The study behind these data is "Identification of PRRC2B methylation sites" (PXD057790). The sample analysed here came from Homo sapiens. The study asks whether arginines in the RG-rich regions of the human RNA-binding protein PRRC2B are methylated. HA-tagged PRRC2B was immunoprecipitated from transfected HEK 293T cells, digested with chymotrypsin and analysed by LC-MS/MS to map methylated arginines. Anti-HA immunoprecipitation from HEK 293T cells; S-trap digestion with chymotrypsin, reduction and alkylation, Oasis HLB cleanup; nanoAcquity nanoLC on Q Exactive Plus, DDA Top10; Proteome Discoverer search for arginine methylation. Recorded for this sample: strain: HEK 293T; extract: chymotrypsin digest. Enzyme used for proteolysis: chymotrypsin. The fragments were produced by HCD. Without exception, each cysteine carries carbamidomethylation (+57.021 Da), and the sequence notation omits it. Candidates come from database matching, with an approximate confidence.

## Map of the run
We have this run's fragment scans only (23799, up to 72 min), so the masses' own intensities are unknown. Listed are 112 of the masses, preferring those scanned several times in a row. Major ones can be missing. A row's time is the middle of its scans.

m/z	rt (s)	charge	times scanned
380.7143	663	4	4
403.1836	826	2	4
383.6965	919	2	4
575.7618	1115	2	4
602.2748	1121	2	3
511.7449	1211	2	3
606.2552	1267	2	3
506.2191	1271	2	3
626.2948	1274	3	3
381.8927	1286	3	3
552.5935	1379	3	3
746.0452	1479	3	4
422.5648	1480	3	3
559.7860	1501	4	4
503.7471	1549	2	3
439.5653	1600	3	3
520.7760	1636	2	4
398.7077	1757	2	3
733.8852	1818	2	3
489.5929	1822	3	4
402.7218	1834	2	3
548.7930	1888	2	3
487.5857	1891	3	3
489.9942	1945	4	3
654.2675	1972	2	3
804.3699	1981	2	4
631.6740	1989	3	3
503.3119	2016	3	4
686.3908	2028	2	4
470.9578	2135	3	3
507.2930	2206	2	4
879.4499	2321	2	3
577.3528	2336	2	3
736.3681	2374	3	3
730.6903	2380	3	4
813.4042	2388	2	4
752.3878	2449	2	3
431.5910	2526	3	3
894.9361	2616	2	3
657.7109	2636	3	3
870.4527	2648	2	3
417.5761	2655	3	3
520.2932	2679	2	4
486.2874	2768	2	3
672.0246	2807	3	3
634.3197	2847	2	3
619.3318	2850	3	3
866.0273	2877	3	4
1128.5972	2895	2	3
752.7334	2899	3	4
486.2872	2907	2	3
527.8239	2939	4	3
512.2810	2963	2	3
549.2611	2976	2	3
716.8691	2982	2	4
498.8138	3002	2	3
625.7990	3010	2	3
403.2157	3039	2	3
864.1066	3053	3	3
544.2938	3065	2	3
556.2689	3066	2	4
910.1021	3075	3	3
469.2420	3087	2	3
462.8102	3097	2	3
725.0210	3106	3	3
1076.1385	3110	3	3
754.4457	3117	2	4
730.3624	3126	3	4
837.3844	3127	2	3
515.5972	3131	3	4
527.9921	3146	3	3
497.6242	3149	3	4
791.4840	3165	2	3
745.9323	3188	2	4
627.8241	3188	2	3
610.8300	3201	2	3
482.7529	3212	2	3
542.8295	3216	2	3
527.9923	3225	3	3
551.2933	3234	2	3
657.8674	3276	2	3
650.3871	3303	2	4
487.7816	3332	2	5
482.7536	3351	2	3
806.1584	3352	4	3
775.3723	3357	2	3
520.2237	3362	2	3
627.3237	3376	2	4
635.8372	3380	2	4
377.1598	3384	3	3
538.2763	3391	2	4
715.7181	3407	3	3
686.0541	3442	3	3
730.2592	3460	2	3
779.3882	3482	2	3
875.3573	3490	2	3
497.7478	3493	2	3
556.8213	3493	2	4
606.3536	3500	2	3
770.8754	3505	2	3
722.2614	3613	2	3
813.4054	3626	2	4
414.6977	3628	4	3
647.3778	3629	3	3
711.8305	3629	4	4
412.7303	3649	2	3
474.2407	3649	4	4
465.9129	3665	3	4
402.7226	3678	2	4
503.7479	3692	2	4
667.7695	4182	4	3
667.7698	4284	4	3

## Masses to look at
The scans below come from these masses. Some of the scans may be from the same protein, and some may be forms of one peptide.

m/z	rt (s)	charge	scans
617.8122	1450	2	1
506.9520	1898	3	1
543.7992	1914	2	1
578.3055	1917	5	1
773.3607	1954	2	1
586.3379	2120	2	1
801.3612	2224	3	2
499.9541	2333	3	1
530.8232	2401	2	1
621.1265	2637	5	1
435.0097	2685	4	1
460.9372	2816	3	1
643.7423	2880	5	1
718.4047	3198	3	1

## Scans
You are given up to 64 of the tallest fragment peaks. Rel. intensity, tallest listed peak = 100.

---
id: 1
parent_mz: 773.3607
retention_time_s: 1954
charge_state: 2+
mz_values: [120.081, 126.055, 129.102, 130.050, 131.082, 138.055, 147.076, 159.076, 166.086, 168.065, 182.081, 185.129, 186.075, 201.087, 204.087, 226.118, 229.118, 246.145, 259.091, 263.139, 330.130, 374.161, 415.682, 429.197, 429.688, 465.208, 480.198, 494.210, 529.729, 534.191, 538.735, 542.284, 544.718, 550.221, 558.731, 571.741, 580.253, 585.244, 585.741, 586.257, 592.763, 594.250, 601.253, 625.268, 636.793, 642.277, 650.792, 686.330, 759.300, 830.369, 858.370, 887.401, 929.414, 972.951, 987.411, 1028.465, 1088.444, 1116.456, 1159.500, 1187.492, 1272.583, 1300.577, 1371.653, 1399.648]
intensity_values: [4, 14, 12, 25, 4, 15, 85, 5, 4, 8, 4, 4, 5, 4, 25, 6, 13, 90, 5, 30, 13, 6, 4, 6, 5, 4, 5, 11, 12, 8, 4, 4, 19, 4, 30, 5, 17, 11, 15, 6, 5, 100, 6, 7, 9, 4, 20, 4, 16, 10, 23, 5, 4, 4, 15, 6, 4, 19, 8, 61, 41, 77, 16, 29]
Assigned peaks: {"147.076": "y1 +Q", "246.145": "y2 +V", "374.161": "b3 +GCR", "534.191": "b4 +C", "759.300": "b6 +PQ", "858.370": "b7 +V", "429.688": "b7^2", "987.411": "b8 +E", "494.210": "b8^2", "1116.456": "b9 +E", "558.731": "b9^2", "1187.492": "b10 +A", "594.250": "b10^2", "1300.577": "b11 +I", "650.792": "b11^2", "1399.648": "b12 +V", "130.050": "y1-NH3", "229.118": "y2-NH3", "542.284": "y5-NH3", "550.221": "b9-NH3^2", "585.244": "b10-H2O^2", "585.741": "b10-NH3^2", "642.277": "b11-NH3^2", "1159.500": "a10", "1272.583": "a11", "1371.653": "a12", "185.129": "int AI", "201.087": "int EA", "226.118": "int PQ", "259.091": "int EE", "330.130": "int EEA", "429.197": "int VEEA"}
Best hit: GCRCPQVEEAIVQ
Est. probability: 99%
Could also be: -
Source protein: Guanine nucleotide-binding protein-like 3 (GNL3, Q9BVP2)

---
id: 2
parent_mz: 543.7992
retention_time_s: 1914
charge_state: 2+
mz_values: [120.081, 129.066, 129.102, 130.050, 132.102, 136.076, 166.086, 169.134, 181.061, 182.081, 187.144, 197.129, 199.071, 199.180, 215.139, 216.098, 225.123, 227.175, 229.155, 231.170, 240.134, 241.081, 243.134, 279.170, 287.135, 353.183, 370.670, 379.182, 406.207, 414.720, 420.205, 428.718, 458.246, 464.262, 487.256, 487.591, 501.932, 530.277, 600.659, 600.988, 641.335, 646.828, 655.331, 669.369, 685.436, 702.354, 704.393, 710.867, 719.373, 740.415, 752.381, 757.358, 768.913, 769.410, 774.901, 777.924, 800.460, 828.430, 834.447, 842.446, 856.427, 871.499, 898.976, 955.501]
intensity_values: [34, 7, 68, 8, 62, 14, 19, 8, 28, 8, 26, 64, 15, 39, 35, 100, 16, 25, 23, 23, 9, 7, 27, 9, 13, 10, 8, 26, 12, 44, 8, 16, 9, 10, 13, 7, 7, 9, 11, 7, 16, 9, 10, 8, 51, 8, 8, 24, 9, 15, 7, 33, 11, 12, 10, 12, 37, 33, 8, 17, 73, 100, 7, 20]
Assigned peaks: {"132.102": "y1 +L", "231.170": "y2 +V", "685.436": "y6", "800.460": "y7 +D", "871.499": "y8 +A", "216.098": "b2 +SQ", "287.135": "b3 +A", "757.358": "b7", "379.182": "b7^2", "856.427": "b8 +V", "428.718": "b8^2", "955.501": "b9 +V", "199.071": "b2-NH3", "370.670": "b7-NH3^2", "420.205": "b8-NH3^2", "828.430": "a8"}
Best hit: SQADARQVVL
Est. probability: 99%
Could also be: -
Source protein: Guanine nucleotide-binding protein-like 3 (GNL3, Q9BVP2)

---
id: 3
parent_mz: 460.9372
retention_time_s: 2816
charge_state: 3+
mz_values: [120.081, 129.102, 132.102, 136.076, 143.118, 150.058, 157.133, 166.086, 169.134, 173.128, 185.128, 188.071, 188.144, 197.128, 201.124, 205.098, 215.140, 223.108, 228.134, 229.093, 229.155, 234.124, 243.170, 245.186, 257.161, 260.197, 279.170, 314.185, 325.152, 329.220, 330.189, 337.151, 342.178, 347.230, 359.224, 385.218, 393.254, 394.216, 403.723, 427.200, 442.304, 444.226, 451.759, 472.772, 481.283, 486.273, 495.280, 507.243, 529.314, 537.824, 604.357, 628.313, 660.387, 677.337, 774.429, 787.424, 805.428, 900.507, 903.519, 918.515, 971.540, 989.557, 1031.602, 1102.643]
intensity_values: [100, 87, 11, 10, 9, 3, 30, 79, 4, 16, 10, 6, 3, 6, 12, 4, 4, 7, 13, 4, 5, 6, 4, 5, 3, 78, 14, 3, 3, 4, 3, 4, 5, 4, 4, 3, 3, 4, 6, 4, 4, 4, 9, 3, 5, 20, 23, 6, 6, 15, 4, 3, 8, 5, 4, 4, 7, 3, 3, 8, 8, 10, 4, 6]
Assigned peaks: {"166.086": "y1 +F", "279.170": "y2 +L", "185.128": "b2 +AI", "604.357": "b6", "359.224": "b7^2 +L", "451.759": "b9^2 +AN", "989.557": "b10 +S", "495.280": "b10^2", "1102.643": "b11 +I", "971.540": "b10-H2O", "486.273": "b10-H2O^2", "157.133": "a2", "173.128": "int SI-CO", "201.124": "int SI", "120.081": "Imm-F"}
Best hit: AIKGPHLANSILF
Est. probability: 99%
Could also be: -
Source protein: Guanine nucleotide-binding protein-like 3 (GNL3, Q9BVP2)

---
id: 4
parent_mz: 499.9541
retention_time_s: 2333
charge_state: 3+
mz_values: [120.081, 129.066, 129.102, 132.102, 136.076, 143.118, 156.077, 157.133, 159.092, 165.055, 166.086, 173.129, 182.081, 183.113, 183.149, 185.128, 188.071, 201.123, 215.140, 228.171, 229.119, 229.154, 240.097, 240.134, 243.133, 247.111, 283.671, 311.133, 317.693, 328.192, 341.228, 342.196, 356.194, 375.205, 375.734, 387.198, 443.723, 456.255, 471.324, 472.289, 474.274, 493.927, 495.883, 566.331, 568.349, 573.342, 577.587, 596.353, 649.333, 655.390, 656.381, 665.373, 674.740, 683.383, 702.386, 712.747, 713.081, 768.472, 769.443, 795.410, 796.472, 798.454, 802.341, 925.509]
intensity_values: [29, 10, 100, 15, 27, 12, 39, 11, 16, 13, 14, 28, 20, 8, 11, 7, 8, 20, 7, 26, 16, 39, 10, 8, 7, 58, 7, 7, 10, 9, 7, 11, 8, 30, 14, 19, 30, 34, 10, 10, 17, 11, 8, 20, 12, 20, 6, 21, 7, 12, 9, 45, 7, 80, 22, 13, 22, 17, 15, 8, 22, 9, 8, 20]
Assigned peaks: {"247.111": "y2 +PM", "375.205": "y3 +K", "474.274": "y4 +V", "573.342": "y5 +V", "702.386": "y6 +E", "185.128": "b2 +AL", "341.228": "b3 +R", "596.353": "b6 +SPA", "683.383": "b7 +S", "342.196": "b7^2", "796.472": "b8 +I", "925.509": "b9 +E", "665.373": "b7-H2O", "157.133": "a2", "655.390": "a7", "768.472": "a8"}
Best hit: ALRSPASIEVVKPM
Est. probability: 99%
Could also be: -
Source protein: Guanine nucleotide-binding protein-like 3 (GNL3, Q9BVP2)

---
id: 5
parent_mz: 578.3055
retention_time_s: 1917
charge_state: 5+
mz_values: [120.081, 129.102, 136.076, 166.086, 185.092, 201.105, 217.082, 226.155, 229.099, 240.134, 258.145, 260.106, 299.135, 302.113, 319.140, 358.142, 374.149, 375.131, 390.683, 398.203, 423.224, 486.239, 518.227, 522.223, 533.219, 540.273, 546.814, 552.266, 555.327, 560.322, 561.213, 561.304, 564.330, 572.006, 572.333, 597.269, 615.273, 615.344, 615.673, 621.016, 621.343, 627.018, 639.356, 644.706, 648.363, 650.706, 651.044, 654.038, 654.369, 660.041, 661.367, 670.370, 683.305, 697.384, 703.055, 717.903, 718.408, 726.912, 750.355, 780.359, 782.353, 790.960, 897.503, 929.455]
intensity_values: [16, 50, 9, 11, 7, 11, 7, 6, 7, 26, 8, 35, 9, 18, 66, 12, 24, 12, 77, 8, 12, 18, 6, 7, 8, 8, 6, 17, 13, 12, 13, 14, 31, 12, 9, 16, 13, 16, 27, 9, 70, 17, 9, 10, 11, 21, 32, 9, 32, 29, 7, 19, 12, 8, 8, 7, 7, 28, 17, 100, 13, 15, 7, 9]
Assigned peaks: {"166.086": "y1 +F", "423.224": "y3 +KE", "552.266": "y4 +E", "683.305": "y5 +M", "780.359": "y6 +P", "390.683": "y6^2", "258.145": "b2 +EK", "564.330": "b9^2", "670.370": "b11^2 +PD", "726.912": "b12^2 +I", "790.960": "b13^2 +K", "627.018": "b16^3 +PSN", "660.041": "b17^3 +V", "703.055": "b18^3 +E", "240.134": "b2-H2O", "555.327": "b9-H2O^2", "661.367": "b11-H2O^2", "717.903": "b12-H2O^2", "299.135": "int PSN", "358.142": "int EPM", "398.203": "int PSNV", "486.239": "int PMEK", "518.227": "int MEKE", "120.081": "Imm-F", "718.408": "b12-H2O^2 isotope"}
Best hit: EKKRKLETNPDIKPSNVEPMEKEF as its M+1 isotope
Est. probability: 80%
Could also be: EKKRKLETNPDIKPSN[Deamidated]VEPMEKEF - 15%
Either deamidation, or the instrument picked a heavier isotope.
Source protein: Guanine nucleotide-binding protein-like 3 (GNL3, Q9BVP2)

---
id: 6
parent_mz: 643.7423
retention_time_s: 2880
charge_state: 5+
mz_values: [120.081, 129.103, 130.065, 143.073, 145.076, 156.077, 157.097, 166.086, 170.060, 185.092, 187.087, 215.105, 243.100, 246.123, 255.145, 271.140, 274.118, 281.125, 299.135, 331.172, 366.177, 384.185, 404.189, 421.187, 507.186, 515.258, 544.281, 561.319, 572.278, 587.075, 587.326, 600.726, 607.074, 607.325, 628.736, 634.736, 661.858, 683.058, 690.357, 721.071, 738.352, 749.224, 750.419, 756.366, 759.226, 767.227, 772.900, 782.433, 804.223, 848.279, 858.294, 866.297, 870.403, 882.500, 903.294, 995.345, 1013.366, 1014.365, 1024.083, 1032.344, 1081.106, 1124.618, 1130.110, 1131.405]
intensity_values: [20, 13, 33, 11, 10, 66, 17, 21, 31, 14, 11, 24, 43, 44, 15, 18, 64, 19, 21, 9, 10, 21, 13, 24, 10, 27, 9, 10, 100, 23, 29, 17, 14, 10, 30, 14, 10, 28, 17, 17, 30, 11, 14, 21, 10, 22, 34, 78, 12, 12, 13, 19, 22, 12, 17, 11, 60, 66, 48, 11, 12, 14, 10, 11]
Assigned peaks: {"882.500": "y14^2", "1024.083": "y17^2 +PSV", "683.058": "y17^3", "1081.106": "y18^2 +N", "721.071": "y18^3", "1124.618": "y19^2 +S", "782.433": "y20^3 +P", "331.172": "b3 +RSS", "515.258": "b5 +PS", "572.278": "b6 +G", "756.366": "b8 +PS", "870.403": "b9 +N", "738.352": "b8-H2O", "544.281": "a6", "281.125": "int PSN-H2O", "299.135": "int PSN"}
Best hit: RSSPSGPSNPSNPSVEEKLEHLEKQVRLL
Est. probability: 90%
Could also be: -
Source protein: BRI3-binding protein (BRI3BP, Q8WY22)

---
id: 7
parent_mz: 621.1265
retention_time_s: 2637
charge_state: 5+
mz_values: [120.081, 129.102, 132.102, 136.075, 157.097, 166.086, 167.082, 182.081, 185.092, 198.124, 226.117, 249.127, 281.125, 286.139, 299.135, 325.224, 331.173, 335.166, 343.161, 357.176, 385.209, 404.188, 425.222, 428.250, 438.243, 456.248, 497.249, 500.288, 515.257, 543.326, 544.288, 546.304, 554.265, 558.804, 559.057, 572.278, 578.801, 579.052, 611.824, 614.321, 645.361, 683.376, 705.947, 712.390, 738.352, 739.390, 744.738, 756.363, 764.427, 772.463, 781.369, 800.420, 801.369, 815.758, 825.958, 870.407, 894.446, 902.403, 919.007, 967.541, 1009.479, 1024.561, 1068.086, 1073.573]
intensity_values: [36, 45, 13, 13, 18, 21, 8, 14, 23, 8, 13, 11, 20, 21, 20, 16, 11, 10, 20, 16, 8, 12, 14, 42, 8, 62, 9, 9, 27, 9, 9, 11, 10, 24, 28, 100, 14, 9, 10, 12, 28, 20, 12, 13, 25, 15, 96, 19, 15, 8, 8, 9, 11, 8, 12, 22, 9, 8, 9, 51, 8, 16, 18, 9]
Relative to scan 6, this peptide measures about 113.08 Da lighter. Shared peaks include scan 6's b3, b5, b6, b8 and b9. Shifted by that mass, divided by the ion's charge: scan 6's y14^2 to 825.958 (y13^2 here), y17^2 to 967.541 (y16^2 here), y17^3 to 645.361 (y16^3 here), y18^2 to 1024.561 (y17^2 here), y18^3 to 683.376 (y17^3 here).
Assigned peaks: {"132.102": "y1 +L", "772.463": "y6", "825.958": "y13^2", "919.007": "y15^2 +SV", "967.541": "y16^2 +P", "645.361": "y16^3", "1024.561": "y17^2 +N", "683.376": "y17^3", "1068.086": "y18^2 +S", "712.390": "y18^3", "744.738": "y19^3 +P", "331.173": "b3 +RSS", "515.257": "b5 +PS", "572.278": "b6 +G", "335.166": "b7^2 +P", "756.363": "b8 +S", "870.407": "b9 +N", "497.249": "b5-H2O", "249.127": "b5-H2O^2", "554.265": "b6-H2O", "738.352": "b8-H2O", "157.097": "int SP-CO", "167.082": "int SP-H2O", "185.092": "int SP", "281.125": "int PSN-H2O", "299.135": "int PSN"}
Best hit: RSSPSGPSNPSNPSVEEKLEHLEKQVRL
Est. probability: 90%
Could also be: -
Source protein: BRI3-binding protein (BRI3BP, Q8WY22)

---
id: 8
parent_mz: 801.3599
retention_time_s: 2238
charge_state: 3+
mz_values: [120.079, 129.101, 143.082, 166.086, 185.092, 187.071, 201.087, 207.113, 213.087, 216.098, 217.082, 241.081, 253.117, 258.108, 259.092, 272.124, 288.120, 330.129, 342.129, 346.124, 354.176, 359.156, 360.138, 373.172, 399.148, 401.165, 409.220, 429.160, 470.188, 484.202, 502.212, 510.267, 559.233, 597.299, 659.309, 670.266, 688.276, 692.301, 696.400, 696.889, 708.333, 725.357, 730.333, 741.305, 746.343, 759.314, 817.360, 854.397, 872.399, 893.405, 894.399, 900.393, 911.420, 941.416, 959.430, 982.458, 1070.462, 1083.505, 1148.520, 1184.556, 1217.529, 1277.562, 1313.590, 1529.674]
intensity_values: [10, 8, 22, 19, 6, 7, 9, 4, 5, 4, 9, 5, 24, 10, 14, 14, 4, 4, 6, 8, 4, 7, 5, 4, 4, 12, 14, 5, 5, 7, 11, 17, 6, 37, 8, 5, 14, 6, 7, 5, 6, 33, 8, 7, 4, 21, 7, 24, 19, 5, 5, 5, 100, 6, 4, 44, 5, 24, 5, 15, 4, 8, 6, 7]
Assigned peaks: {"166.086": "y1 +F", "253.117": "y2 +S", "409.220": "y3 +R", "510.267": "y4 +T", "597.299": "y5 +S", "725.357": "y6 +Q", "854.397": "y7 +E", "911.420": "y8 +G", "982.458": "y9 +A", "1083.505": "y10 +T", "1184.556": "y11 +T", "1313.590": "y12 +E", "1529.674": "y14 +SE", "143.082": "b2 +AA", "272.124": "b3 +E", "401.165": "b4 +E", "502.212": "b5 +T", "559.233": "b6 +G", "688.276": "b7 +E", "759.314": "b8 +A", "872.399": "b9 +L", "959.430": "b10 +S", "708.333": "y6-NH3", "354.176": "y6-H2O^2", "893.405": "y8-H2O", "894.399": "y8-NH3", "484.202": "b5-H2O", "670.266": "b7-H2O", "741.305": "b8-H2O", "941.416": "b10-H2O", "1070.462": "b11-H2O", "373.172": "a4", "187.071": "int GE", "201.087": "int AE", "216.098": "int QS", "217.082": "int SE", "241.081": "int EE-H2O", "258.108": "int EQ", "259.092": "int EE", "288.120": "int ETG", "330.129": "int AEE", "342.129": "int EET-H2O", "346.124": "int SEE", "359.156": "int TGEA", "360.138": "int EET", "120.079": "Imm-F"}
Best hit: AAEETGEALSEETTAGEQSTRSF as its M+1 isotope
Est. probability: 99%
Could also be: -
Source protein: Guanine nucleotide-binding protein-like 3 (GNL3, Q9BVP2)

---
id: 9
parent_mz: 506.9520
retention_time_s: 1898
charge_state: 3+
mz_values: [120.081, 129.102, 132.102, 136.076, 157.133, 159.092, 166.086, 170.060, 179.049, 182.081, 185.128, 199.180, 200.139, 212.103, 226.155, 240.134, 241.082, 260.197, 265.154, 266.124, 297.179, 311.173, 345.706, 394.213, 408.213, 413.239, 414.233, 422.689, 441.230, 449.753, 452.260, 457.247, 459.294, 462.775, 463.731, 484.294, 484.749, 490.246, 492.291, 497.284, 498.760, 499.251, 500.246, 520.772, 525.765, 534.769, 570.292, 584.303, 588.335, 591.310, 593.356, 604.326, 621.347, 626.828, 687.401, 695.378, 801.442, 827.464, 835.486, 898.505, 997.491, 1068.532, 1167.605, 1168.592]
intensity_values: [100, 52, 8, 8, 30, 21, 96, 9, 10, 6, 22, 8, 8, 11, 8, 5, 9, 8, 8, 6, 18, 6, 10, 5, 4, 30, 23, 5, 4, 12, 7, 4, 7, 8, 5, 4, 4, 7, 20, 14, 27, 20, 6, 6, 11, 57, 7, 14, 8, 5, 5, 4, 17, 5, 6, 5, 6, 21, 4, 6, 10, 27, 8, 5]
Assigned peaks: {"132.102": "y1 +L", "260.197": "y2 +K", "459.294": "y5 +GAA", "588.335": "y6 +E", "687.401": "y7 +V", "801.442": "y8 +N", "898.505": "y9 +P", "449.753": "y9^2", "266.124": "b2 +HQ", "394.213": "b3 +K", "621.347": "b6 +GGI", "311.173": "b6^2", "497.284": "y10-H2O^2", "490.246": "b5-H2O", "604.326": "b6-NH3", "408.213": "b8-NH3^2", "457.247": "b9-H2O^2", "593.356": "a6"}
Best hit: HQKGGIPNVEGAAKL
Est. probability: 90%
Could also be: -
Source protein: Guanine nucleotide-binding protein-like 3 (GNL3, Q9BVP2)

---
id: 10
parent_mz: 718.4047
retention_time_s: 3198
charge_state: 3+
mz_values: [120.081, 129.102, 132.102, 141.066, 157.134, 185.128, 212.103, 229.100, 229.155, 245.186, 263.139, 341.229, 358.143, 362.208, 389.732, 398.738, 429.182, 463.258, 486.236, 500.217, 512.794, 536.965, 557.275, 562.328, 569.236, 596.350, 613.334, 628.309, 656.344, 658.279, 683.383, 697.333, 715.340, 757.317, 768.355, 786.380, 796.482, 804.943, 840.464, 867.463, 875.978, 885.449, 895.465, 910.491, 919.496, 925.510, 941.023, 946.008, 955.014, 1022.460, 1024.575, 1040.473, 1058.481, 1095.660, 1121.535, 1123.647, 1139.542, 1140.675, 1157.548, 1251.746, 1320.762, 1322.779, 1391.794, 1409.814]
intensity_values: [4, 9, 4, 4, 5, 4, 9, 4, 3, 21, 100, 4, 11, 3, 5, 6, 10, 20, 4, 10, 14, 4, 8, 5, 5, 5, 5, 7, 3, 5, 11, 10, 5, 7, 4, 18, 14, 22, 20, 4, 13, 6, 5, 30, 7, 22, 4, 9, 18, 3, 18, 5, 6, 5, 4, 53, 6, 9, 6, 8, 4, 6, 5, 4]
Relative to scan 4, the neutral mass is about 655.35 Da heavier. The peaks in common include scan 4's b2, b3, b6, b7 and b9.
Assigned peaks: {"132.102": "y1 +L", "245.186": "y2 +I", "185.128": "b2 +AL", "341.229": "b3 +R", "596.350": "b6 +SPA", "683.383": "b7 +S", "398.738": "b8^2 +I", "925.510": "b9 +E", "463.258": "b9^2", "1024.575": "b10 +V", "512.794": "b10^2", "1123.647": "b11 +V", "562.328": "b11^2", "1251.746": "b12 +K", "804.943": "b15^2 +PME", "840.464": "b16^2 +A", "875.978": "b17^2 +A", "919.496": "b18^2 +S", "955.014": "b19^2 +A", "389.732": "b8-H2O^2", "867.463": "b17-NH3^2", "910.491": "b18-H2O^2", "946.008": "b19-H2O^2", "157.134": "a2", "229.100": "int PM", "358.143": "int PME", "429.182": "int PMEA", "486.236": "int KPME", "500.217": "int PMEAA"}
Best hit: ALRSPASIEVVKPMEAASAIL
Est. probability: 99%
Could also be: -
Source protein: Guanine nucleotide-binding protein-like 3 (GNL3, Q9BVP2)

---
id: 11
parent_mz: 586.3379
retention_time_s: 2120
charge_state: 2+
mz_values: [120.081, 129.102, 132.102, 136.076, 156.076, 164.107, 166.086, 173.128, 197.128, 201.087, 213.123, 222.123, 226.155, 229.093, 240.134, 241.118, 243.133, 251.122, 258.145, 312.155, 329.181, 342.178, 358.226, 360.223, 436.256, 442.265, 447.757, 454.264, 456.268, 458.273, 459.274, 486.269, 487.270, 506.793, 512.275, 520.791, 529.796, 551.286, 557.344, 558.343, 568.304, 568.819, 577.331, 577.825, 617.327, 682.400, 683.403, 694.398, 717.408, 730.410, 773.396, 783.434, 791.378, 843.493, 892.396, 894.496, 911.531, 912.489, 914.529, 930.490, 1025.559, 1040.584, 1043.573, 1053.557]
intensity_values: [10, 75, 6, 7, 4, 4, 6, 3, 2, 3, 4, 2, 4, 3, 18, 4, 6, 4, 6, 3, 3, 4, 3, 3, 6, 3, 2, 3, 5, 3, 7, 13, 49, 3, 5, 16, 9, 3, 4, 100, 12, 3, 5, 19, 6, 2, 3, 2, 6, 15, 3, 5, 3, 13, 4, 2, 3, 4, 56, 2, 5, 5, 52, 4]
Assigned peaks: {"132.102": "y1 +L", "617.327": "y5", "730.410": "y6 +L", "843.493": "y7 +L", "914.529": "y8 +A", "1043.573": "y9 +E", "258.145": "b2 +KE", "329.181": "b3 +A", "442.265": "b4 +L", "911.531": "b8", "456.268": "b8^2", "520.791": "b9^2 +E", "243.133": "y2-H2O", "1025.559": "y9-H2O", "240.134": "b2-H2O", "241.118": "b2-NH3", "312.155": "b3-NH3", "894.496": "b8-NH3", "447.757": "b8-NH3^2", "512.275": "b9-NH3^2", "577.331": "precursor-H2O^2", "577.825": "precursor-NH3^2"}
Best hit: KEALLREAEL
Est. probability: 99%
Could also be: -
Source protein: Guanine nucleotide-binding protein-like 3 (GNL3, Q9BVP2)

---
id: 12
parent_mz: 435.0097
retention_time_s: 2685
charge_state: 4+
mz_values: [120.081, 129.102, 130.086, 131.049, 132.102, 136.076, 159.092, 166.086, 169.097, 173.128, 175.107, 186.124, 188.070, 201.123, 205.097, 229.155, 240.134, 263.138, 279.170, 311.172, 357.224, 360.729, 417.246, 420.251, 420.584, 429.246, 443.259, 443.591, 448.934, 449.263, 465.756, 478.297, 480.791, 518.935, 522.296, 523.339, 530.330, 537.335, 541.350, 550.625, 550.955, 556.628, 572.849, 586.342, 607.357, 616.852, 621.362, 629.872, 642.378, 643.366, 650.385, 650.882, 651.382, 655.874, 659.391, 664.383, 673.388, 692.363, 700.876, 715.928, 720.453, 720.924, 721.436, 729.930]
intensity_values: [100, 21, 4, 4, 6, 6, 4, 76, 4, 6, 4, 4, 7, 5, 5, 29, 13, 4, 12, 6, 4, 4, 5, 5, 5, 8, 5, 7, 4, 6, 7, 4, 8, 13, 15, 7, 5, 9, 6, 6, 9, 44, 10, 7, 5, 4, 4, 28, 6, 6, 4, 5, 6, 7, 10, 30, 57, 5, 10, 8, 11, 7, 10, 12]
Compared with scan 3, the neutral mass is about 356.22 Da heavier. Recurring here: that scan's y1 and y2. Shifted by that mass, divided by the ion's charge: scan 3's b2 to 541.350 (b5 here), b7^2 to 537.335 (b10^2 here), b9^2 to 629.872 (b12^2 here), b10^2 to 673.388 (b13^2 here).
Assigned peaks: {"166.086": "y1 +F", "279.170": "y2 +L", "201.123": "b2 +SI", "357.224": "b3 +R", "541.350": "b5 +AI", "480.791": "b9^2", "537.335": "b10^2 +L", "572.849": "b11^2 +A", "629.872": "b12^2 +N", "420.251": "b12^3", "673.388": "b13^2 +S", "449.263": "b13^3", "729.930": "b14^2 +I", "523.339": "b5-H2O", "621.362": "b12-NH3^2", "664.383": "b13-H2O^2", "720.924": "b14-H2O^2", "173.128": "a2", "186.124": "int KG", "120.081": "Imm-F", "420.584": "b12^3 isotope"}
Best hit: SIRAIKGPHLANSILF
Est. probability: 99%
Could also be: -
Source protein: Guanine nucleotide-binding protein-like 3 (GNL3, Q9BVP2)

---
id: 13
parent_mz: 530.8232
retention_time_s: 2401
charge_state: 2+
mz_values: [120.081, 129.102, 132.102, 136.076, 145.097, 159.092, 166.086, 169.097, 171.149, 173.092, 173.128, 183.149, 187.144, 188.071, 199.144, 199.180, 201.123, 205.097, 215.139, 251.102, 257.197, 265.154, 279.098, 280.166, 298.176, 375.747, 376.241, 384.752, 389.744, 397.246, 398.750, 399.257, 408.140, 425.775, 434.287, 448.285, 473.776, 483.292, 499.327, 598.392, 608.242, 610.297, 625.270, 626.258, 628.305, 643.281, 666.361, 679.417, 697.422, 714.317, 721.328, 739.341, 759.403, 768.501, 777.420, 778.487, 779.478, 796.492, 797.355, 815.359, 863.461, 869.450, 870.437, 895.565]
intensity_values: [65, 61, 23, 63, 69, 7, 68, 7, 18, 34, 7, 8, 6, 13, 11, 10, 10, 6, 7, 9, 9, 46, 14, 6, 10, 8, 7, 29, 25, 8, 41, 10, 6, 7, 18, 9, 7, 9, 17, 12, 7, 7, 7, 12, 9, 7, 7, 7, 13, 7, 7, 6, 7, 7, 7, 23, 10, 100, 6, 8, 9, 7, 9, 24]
Assigned peaks: {"166.086": "y1 +F", "265.154": "y2 +V", "257.197": "b2 +KK", "499.327": "b4 +EL", "697.422": "b6 +PT", "796.492": "b7 +V", "398.750": "b7^2", "895.565": "b8 +V", "448.285": "b8^2", "679.417": "b6-H2O", "778.487": "b7-H2O", "389.744": "b7-H2O^2", "768.501": "a7", "171.149": "int VV-CO", "173.128": "int TV-CO", "199.144": "int VV", "201.123": "int TV", "280.166": "int PTV-H2O", "298.176": "int PTV", "397.246": "int PTVV", "120.081": "Imm-F"}
Best hit: KKELPTVVF
Est. probability: 90%
Could also be: -
Source protein: Guanine nucleotide-binding protein-like 3 (GNL3, Q9BVP2)

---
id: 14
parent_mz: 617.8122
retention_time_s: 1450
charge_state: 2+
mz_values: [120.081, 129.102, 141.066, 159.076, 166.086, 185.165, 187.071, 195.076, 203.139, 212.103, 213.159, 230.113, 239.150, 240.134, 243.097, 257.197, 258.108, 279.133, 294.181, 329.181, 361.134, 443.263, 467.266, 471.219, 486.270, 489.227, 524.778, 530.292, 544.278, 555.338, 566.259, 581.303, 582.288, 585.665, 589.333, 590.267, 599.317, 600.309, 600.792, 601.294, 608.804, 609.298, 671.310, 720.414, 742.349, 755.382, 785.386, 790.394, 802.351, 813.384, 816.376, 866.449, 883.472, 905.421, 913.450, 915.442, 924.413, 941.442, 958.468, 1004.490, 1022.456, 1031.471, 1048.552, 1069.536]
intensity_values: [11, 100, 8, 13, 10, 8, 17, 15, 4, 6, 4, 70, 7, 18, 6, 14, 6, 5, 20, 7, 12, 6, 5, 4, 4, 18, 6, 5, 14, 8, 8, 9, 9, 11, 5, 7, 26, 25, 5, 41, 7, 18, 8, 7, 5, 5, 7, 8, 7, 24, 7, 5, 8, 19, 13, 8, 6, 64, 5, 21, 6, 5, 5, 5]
Assigned peaks: {"166.086": "y1 +F", "294.181": "y2 +K", "720.414": "y6", "467.266": "y8^2 +NV", "1048.552": "y9 +D", "524.778": "y9^2", "187.071": "b2 +GE", "671.310": "b6", "742.349": "b7 +A", "813.384": "b8 +A", "941.442": "b9 +Q", "1069.536": "b10 +K", "924.413": "b9-NH3", "159.076": "a2", "785.386": "a8", "913.450": "a9", "608.804": "precursor-H2O^2", "609.298": "precursor-NH3^2", "120.081": "Imm-F"}
Best hit: GEDNVRAAQKF
Est. probability: 99%
Could also be: -
Source protein: BRI3-binding protein (BRI3BP, Q8WY22)

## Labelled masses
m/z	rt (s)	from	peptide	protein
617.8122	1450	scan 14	GEDNVRAAQKF	BRI3BP
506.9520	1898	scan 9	HQKGGIPNVEGAAKL	GNL3
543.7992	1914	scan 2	SQADARQVVL	GNL3
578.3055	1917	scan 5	EKKRKLETNPDIKPSNVEPMEKEF as its M+1 isotope (uncertain)	GNL3
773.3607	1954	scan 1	GCRCPQVEEAIVQ	GNL3
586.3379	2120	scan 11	KEALLREAEL	GNL3
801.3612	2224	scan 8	AAEETGEALSEETTAGEQSTRSF as its M+1 isotope	GNL3
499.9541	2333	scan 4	ALRSPASIEVVKPM	GNL3
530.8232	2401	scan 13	KKELPTVVF	GNL3
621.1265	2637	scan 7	RSSPSGPSNPSNPSVEEKLEHLEKQVRL	BRI3BP
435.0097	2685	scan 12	SIRAIKGPHLANSILF	GNL3
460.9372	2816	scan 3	AIKGPHLANSILF	GNL3
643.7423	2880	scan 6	RSSPSGPSNPSNPSVEEKLEHLEKQVRLL	BRI3BP
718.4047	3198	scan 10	ALRSPASIEVVKPMEAASAIL	GNL3

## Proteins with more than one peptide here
- Scans 1, 2, 3, 4, 5, 8, 9, 10, 11, 12 and 13: 11 peptides of Guanine nucleotide-binding protein-like 3 (GNL3, Q9BVP2). These scans cover residues 57-66, 87-110, 155-167, 196-204, 321-351, 375-389, 439-454 and 508-530 of its 549 residues.
- Scans 6, 7 and 14: 3 peptides of BRI3-binding protein (BRI3BP, Q8WY22). These scans cover residues 62-72 and 206-234 of its 251 residues.